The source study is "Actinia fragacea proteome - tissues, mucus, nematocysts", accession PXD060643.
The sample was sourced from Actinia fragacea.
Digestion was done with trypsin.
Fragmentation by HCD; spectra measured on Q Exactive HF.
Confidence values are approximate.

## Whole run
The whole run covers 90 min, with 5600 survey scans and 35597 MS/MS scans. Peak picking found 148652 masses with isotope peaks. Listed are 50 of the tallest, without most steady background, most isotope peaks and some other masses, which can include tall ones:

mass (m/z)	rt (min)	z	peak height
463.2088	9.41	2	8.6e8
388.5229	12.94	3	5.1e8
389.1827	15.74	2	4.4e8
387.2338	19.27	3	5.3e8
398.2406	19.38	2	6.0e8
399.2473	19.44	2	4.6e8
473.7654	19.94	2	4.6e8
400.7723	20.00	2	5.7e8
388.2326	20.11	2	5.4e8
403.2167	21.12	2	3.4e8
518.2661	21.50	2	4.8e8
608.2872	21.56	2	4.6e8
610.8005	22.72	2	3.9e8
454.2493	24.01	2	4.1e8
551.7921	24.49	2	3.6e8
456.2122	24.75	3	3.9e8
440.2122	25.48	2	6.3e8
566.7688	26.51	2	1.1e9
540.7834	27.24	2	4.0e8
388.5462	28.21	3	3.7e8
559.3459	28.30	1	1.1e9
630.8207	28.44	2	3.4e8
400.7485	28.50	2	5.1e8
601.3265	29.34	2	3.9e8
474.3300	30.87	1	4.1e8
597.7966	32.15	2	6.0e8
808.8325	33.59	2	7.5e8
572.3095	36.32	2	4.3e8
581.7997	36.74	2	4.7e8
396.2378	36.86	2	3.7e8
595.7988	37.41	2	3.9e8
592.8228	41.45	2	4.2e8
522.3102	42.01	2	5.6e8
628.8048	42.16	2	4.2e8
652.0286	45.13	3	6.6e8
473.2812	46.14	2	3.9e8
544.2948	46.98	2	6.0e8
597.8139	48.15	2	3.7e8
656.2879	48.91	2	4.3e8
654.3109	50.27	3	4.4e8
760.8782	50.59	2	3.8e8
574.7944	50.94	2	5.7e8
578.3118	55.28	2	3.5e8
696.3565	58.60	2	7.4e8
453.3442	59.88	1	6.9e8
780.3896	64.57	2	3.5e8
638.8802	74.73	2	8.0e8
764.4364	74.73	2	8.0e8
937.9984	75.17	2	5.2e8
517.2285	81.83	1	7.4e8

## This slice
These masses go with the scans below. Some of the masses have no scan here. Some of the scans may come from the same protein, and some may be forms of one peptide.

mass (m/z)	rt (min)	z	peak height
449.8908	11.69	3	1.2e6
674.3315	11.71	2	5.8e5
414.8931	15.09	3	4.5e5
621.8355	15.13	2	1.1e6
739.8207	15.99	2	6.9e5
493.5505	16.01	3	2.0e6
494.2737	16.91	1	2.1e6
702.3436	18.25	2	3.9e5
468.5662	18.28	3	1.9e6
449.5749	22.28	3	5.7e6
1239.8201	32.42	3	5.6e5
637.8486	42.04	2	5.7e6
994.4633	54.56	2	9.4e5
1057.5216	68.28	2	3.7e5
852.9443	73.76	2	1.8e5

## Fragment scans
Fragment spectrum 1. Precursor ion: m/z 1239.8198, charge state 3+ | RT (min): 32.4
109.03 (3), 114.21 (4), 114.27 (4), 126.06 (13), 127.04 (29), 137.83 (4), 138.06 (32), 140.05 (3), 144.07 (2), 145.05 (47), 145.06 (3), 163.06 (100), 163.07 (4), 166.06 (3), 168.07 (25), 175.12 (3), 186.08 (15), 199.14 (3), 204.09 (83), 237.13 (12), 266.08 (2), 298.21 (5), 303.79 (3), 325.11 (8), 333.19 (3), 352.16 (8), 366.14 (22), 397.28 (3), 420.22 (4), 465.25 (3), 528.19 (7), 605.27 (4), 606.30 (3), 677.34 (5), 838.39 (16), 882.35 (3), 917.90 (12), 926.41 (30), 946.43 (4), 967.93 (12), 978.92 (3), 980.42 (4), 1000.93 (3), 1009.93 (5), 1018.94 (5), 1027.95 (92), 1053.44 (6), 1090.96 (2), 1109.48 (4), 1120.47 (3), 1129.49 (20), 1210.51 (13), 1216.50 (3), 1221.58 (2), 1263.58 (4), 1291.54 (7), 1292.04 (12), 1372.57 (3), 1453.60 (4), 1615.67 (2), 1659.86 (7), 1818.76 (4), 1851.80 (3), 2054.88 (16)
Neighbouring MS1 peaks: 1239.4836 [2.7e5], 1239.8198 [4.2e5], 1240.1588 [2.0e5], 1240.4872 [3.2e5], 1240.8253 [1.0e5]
Possible peptides:
1. VHDLGN[Glycan:HexNAc2Hex9]YSC[Carbamidomethyl]EAWSSAR with an M+1 precursor [fairly high]
Protein: Hemicentin-1-like (LOC116303034, A0A6P8IMS7, Actinia tenebrosa)
Ion assignments:
1027.95 Y1^2
204.09 HexNAc
138.06 HexNAc fragment
926.41 Y0^2
168.07 HexNAc-2H2O
366.14 HexHexNAc
1129.49 Y2^2
2054.88 Y1
186.08 HexNAc-H2O
1210.51 Y3^2
237.13 b2
1292.04 Y4^2 13C
352.16 b3
528.19 Hex2HexNAc
1291.54 Y4^2
1053.44 y9
677.34 y6
420.22 y4
1851.80 Y0
465.25 b4
1372.57 Y5^2
606.30 y5
1216.50 y10
175.12 y1
333.19 y3
1615.67 y14
144.07 HexNAc fragment

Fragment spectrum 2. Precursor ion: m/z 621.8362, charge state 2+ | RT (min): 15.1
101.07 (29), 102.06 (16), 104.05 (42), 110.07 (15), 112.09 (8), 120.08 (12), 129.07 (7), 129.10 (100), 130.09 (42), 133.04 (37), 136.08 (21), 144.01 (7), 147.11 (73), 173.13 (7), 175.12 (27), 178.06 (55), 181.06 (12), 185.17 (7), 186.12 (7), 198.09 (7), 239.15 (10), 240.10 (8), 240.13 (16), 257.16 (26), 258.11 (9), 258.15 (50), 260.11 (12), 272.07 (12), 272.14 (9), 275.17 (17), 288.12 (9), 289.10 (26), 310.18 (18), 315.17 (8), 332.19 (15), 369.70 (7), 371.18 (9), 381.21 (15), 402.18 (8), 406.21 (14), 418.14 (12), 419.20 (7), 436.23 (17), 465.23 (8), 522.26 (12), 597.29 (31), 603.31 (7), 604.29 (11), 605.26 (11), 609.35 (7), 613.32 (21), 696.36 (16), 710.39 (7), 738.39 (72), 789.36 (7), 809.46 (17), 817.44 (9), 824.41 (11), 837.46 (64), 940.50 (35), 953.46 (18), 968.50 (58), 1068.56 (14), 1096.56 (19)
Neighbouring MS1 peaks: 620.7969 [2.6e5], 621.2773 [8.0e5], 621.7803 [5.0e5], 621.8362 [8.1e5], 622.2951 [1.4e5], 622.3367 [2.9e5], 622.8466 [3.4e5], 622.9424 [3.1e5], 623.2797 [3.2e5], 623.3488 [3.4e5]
Possible peptides:
1. RPQNLEVMQK [high]
Protein: Serrate RNA effector molecule homolog isoform X1 (LOC116292141, A0A6P8HFQ9, Actinia tenebrosa)
Ion assignments:
129.10 y1-18
147.11 y1
738.39 b6
837.46 b7
968.50 b8
258.15 y2-17
104.05 imm(M)
130.09 y1-17
940.50 a8
101.07 imm(Q)
257.16 y2-18
613.32 precursor-17^2
1096.56 b9
809.46 a7
275.17 y2
102.06 imm(E)
406.21 y3
1068.56 a9
112.09 imm(R-17)
609.35 b5
710.39 a6
369.70 b6^2

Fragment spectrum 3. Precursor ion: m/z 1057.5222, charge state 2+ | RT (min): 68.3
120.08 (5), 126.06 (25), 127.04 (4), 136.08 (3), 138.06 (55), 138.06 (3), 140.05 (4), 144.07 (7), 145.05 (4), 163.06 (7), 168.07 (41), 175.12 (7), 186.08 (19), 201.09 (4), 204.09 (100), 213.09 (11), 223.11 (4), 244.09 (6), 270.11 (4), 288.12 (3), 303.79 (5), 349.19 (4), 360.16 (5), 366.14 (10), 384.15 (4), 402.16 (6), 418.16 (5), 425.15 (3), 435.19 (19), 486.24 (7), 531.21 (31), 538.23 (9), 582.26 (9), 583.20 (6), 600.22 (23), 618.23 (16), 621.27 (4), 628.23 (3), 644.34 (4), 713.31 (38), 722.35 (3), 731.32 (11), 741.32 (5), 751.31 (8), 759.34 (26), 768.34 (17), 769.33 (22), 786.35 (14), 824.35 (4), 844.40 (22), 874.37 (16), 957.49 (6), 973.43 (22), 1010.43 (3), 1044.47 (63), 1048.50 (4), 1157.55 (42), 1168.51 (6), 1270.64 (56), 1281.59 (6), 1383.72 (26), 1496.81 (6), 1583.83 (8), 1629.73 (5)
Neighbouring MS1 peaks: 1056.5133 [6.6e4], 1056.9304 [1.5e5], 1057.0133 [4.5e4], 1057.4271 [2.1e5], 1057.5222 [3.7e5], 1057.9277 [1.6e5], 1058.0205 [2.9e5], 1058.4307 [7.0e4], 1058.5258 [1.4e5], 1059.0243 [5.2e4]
Possible peptides:
1. [Acetyl]-ASSNESLILIAVDGSEHSSR [high]
Protein: Uncharacterized protein LOC116299562 (LOC116299562, A0A6P8IA97, Actinia tenebrosa)
Ion assignments:
1044.47 y10
1270.64 y12
1157.55 y11
713.31 b7-18
531.21 b5
1383.72 y13
759.34 y7
600.22 b6-18
973.43 y9
844.40 b8
874.37 y8
618.23 b6
731.32 b7
1583.83 y15
486.24 y4
175.12 y1
1496.81 y14
402.16 b4
957.49 b9
244.09 int NE
418.16 int SSNE
384.15 b4-18
349.19 y3
270.11 b3-18
201.09 b2
288.12 b3

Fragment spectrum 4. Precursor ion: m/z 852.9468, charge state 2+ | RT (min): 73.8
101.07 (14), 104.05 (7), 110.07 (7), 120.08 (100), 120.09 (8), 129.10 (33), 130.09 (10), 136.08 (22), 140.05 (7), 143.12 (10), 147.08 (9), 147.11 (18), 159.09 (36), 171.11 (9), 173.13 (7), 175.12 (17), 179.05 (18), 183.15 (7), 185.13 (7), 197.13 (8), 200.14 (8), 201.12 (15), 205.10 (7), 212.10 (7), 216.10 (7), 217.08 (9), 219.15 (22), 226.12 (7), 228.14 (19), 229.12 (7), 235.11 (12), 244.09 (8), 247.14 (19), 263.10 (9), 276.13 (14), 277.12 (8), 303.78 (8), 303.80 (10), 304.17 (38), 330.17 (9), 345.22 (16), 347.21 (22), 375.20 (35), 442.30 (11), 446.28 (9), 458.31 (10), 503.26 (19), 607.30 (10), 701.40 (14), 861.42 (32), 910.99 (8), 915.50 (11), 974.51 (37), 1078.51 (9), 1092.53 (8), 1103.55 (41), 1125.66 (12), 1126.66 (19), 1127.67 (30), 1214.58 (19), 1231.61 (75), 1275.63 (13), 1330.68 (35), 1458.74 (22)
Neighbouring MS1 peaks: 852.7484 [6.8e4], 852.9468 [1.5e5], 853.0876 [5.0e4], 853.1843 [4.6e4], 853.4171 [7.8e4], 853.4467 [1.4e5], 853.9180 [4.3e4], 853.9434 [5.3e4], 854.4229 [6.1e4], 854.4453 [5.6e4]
Possible peptides:
1. VFGAVQELC[Carbamidomethyl]NELGIR [high]
Protein: Fermitin family homolog 2-like (LOC116308957, A0A6P8JGB6, Actinia tenebrosa)
Ion assignments:
120.08 imm(F)
1231.61 y10
1103.55 y9
304.17 b3
974.51 y8
375.20 b4
1330.68 y11
861.42 y7
1458.74 y13
347.21 a4
219.15 a2
1214.58 y10-17
228.14 int VQ
247.14 b2
175.12 y1
345.22 y3
101.07 imm(Q)
701.40 y6
276.13 int FGA
458.31 y4
607.30 y10-18^2
143.12 int AV-28
171.11 int AV
244.09 int NE
200.14 int VQ-28
216.10 int NE-28
205.10 int FG

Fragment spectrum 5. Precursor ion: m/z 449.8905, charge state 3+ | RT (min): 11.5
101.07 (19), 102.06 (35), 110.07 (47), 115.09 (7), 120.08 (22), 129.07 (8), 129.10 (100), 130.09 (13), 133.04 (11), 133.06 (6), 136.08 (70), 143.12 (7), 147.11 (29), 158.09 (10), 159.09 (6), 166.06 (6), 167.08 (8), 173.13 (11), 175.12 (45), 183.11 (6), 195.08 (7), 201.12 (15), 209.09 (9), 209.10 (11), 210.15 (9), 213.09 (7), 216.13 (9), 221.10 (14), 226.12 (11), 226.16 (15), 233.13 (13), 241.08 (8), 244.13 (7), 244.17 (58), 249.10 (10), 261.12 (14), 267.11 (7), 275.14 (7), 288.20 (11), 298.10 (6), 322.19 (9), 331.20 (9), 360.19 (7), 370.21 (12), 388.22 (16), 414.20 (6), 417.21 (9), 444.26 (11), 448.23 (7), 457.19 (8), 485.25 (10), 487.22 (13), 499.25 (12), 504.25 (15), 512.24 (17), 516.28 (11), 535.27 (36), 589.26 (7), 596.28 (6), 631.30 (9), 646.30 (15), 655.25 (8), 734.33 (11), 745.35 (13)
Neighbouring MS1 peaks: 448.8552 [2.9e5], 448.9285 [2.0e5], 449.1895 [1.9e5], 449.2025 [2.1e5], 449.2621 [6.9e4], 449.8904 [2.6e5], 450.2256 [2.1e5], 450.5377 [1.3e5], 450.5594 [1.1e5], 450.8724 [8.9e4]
Possible peptides:
1. DKPYVNDQGSPK [high]
Protein: Hemicentin-1-like (LOC116303034, A0A6P8IMS7, Actinia tenebrosa)
Ion assignments:
129.10 y1-18
136.08 imm(Y)
244.17 y2
147.11 y1
101.07 imm(Q)
388.22 y4
226.16 y2-18
504.25 b4
745.35 y7
487.22 b4-17
130.09 y1-17
499.25 y5-17
370.21 y4-18
226.12 b2-18
516.28 y5
216.13 a2
331.20 y3
631.30 y6
589.26 int PYVND
244.13 b2
360.19 int PYV
414.20 y8-17^2

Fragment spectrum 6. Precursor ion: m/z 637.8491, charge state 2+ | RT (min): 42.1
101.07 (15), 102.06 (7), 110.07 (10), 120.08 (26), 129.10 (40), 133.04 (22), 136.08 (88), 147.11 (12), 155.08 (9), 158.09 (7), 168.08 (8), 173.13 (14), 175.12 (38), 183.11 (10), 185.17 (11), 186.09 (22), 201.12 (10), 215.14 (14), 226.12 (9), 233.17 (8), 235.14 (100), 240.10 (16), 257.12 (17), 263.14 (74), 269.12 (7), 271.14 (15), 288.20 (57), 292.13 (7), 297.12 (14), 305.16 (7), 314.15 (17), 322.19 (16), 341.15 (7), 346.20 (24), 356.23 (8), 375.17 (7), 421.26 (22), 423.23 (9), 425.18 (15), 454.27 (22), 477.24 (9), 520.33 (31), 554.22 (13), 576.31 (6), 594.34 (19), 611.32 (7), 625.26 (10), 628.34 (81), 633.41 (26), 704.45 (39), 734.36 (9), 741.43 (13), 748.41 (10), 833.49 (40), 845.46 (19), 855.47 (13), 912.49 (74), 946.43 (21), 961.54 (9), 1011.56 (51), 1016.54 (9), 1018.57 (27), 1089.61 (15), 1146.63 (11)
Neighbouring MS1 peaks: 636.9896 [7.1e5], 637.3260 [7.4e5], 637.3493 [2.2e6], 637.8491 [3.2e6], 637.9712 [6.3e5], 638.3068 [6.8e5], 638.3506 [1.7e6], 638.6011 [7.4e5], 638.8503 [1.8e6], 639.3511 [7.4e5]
Possible peptides:
1. QGAGQEAIVVFR [high]
Protein: Hemicentin-1-like (LOC116303034, A0A6P8IMS7, Actinia tenebrosa)
Ion assignments:
833.49 y7
704.45 y6
175.12 y1
520.33 y4
1018.57 y9
633.41 y5
120.08 imm(F)
421.26 y3
186.09 b2
257.12 b3
314.15 b4
322.19 y2
240.10 b3-17
101.07 a1
1089.61 y10
425.18 b5-17
297.12 b4-17
554.22 b6-17
1146.63 y11
625.26 b7-17
961.54 y8
168.08 b2-18
158.09 a2
102.06 imm(E)
305.16 y2-17

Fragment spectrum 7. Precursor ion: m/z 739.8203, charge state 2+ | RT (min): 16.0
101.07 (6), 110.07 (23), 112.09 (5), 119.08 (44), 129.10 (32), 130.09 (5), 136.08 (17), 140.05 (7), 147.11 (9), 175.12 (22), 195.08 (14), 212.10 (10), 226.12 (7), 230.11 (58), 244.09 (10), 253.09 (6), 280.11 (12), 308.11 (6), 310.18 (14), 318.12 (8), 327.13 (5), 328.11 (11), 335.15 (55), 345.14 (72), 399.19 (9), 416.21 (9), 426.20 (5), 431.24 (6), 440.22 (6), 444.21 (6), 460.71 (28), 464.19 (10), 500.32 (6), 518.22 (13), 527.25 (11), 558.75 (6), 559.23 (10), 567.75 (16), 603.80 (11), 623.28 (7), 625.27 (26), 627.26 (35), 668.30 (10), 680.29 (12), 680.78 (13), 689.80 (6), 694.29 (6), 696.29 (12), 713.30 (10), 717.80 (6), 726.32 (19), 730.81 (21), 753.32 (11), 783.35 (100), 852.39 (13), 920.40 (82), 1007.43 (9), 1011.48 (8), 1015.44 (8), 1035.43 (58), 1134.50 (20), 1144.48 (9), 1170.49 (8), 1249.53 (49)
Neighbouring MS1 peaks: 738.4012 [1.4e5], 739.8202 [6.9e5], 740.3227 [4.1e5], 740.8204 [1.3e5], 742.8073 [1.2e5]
Possible peptides:
1. TQDVDHGVYEC[Carbamidomethyl]R [high]
Protein: Hemicentin-1-like (LOC116303034, A0A6P8IMS7, Actinia tenebrosa)
Ion assignments:
783.35 y6
920.40 y7
345.14 b3
1035.43 y8
230.11 b2
335.15 y2
1249.53 y10
627.26 y4
460.71 y7^2
625.27 y10^2
110.07 imm(H)
175.12 y1
730.81 precursor-18^2
1134.50 y9
726.32 y5
136.08 imm(Y)
567.75 y9^2
680.78 y11-17^2
518.22 y8^2
852.39 b8
696.29 b6
680.29 y11-18^2
328.11 b3-17
753.32 b7
464.19 y3
559.23 b5
244.09 int QD
668.30 a6
212.10 b2-18
1144.48 b10
416.21 a4
1015.44 b9
318.12 y2-17
253.09 int DH
101.07 imm(Q)
444.21 b4
558.75 y9-18^2
327.13 b3-18
112.09 imm(R-17)

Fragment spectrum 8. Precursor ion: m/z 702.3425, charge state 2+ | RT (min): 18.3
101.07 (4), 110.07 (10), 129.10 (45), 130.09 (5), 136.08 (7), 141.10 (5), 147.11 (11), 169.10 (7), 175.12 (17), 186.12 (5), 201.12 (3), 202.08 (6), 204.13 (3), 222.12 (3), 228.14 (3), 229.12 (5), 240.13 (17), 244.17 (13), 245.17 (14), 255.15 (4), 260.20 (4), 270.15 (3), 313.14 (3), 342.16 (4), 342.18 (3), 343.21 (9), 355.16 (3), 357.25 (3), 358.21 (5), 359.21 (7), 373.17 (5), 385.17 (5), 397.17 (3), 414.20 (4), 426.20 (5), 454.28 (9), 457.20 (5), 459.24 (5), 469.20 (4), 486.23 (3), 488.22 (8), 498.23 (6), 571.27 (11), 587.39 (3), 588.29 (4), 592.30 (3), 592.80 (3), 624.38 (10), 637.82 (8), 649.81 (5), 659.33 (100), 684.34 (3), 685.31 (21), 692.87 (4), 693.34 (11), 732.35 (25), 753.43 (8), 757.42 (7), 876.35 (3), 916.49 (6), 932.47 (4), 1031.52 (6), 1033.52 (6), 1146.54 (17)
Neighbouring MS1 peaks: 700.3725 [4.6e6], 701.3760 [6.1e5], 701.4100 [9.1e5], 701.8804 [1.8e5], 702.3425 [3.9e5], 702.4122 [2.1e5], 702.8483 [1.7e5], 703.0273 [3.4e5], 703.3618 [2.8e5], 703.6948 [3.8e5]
Possible peptides:
1. EKDDYEGIGHIK [high]
Protein: Hemicentin-1-like (LOC116303034, A0A6P8IMS7, Actinia tenebrosa)
Ion assignments:
129.10 y1-18
1146.54 y10
240.13 b2-18
693.34 precursor-18^2
147.11 y1
110.07 imm(H)
624.38 y6
454.28 y4
637.82 y11^2
753.43 y7
136.08 imm(Y)
916.49 y8
1031.52 y9
373.17 b3
130.09 y1-17
260.20 y2
355.16 b3-18
228.14 int GIG

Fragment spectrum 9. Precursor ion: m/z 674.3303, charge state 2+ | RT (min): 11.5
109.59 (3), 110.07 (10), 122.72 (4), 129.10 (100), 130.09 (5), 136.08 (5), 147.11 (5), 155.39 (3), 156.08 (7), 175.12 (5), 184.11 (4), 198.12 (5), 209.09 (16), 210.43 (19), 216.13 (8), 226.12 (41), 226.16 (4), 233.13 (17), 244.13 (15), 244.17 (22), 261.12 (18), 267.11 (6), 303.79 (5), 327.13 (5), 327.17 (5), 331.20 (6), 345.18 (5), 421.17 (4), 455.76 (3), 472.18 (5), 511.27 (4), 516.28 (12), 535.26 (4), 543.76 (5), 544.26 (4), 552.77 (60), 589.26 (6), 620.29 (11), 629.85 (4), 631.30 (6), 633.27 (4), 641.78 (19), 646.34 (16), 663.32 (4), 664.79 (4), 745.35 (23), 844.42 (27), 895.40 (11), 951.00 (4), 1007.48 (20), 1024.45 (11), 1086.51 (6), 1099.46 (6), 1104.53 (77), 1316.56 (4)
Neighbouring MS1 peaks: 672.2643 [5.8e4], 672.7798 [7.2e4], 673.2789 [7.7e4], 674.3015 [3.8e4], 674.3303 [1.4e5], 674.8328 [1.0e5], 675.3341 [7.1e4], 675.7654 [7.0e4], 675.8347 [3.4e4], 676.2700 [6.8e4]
Same neutral mass as scan 5, in a different charge state and at about the same time. The peaks in common include that scan's b2, y1, y2, y3, y5, y6 and y7.
Possible peptides:
1. DKPYVNDQGSPK [high]
Protein: Hemicentin-1-like (LOC116303034, A0A6P8IMS7, Actinia tenebrosa)
Ion assignments:
129.10 y1-18
1104.53 y10
552.77 y10^2
226.12 b2-18
844.42 y8
745.35 y7
244.17 y2
1007.48 y9
261.12 int PY
233.13 int PY-28
244.13 b2
516.28 y5
216.13 a2
589.26 int PYVND
631.30 y6
331.20 y3
136.08 imm(Y)
147.11 y1
130.09 y1-17
543.76 y10-18^2
226.16 y2-18
544.26 y10-17^2

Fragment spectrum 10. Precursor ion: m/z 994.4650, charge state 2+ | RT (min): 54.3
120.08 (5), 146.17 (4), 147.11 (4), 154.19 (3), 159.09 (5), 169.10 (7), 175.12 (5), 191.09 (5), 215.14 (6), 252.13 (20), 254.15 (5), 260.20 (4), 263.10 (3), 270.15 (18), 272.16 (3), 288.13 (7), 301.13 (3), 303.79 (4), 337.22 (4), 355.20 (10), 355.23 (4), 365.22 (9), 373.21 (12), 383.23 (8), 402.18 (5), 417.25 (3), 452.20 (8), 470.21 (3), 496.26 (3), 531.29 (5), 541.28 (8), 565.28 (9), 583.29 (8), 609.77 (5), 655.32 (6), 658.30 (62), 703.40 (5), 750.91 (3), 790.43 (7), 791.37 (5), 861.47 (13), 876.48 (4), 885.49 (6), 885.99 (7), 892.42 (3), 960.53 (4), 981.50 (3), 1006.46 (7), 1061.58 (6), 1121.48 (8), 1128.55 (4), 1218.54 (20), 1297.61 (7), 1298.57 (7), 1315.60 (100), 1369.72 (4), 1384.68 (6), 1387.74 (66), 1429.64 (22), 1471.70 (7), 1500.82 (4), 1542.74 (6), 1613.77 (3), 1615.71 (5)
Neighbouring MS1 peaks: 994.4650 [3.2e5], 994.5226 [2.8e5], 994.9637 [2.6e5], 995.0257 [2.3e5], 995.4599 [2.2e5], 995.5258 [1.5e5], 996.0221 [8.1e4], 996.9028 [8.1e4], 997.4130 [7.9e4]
Possible peptides:
1. ASITWNPPDNTGGMEIER [high]
Protein: Hemicentin-1-like (LOC116303034, A0A6P8IMS7, Actinia tenebrosa)
Ion assignments:
1315.60 y12
658.30 y12^2
1429.64 y13
1218.54 y11
373.21 b4
355.20 b4-18
541.28 b5-18
1121.48 y10
288.13 int TW
1298.57 y12-17
1006.46 y9
655.32 b6-18
215.14 int IT
175.12 y1
159.09 imm(W)
609.77 y11^2
1615.71 y14
791.37 y7
254.15 b3-18
402.18 int TWN
892.42 y8
301.13 int WN
272.16 b3
417.25 y3

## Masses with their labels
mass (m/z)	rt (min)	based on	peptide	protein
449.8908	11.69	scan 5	DKPYVNDQGSPK	Hemicentin-1-like (A0A6P8IMS7)
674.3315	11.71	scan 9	DKPYVNDQGSPK	Hemicentin-1-like (A0A6P8IMS7)
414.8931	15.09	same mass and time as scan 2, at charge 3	RPQNLEVMQK	Serrate RNA effector molecule homolog isoform X1 (A0A6P8HFQ9)
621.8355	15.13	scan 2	RPQNLEVMQK	Serrate RNA effector molecule homolog isoform X1 (A0A6P8HFQ9)
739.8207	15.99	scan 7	TQDVDHGVYEC[Carbamidomethyl]R	Hemicentin-1-like (A0A6P8IMS7)
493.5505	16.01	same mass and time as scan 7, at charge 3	TQDVDHGVYEC[Carbamidomethyl]R	Hemicentin-1-like (A0A6P8IMS7)
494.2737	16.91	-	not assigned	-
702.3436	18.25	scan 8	EKDDYEGIGHIK	Hemicentin-1-like (A0A6P8IMS7)
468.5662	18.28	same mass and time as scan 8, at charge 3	EKDDYEGIGHIK	Hemicentin-1-like (A0A6P8IMS7)
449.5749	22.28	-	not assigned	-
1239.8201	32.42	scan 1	VHDLGN[Glycan:HexNAc2Hex9]YSC[Carbamidomethyl]EAWSSAR with an M+1 precursor	Hemicentin-1-like (A0A6P8IMS7)
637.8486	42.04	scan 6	QGAGQEAIVVFR	Hemicentin-1-like (A0A6P8IMS7)
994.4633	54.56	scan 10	ASITWNPPDNTGGMEIER	Hemicentin-1-like (A0A6P8IMS7)
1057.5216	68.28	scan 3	[Acetyl]-ASSNESLILIAVDGSEHSSR	Uncharacterized protein LOC116299562 (A0A6P8IA97)
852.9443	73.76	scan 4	VFGAVQELC[Carbamidomethyl]NELGIR	Fermitin family homolog 2-like (A0A6P8JGB6)

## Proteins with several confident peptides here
- Scans 1, 5, 6, 7, 8, 9 and 10: 6 peptides of Hemicentin-1-like (LOC116303034, A0A6P8IMS7, Actinia tenebrosa). These scans cover residues 57-68, 338-353, 372-383, 478-495, 538-549 and 599-610 of its 682 residues.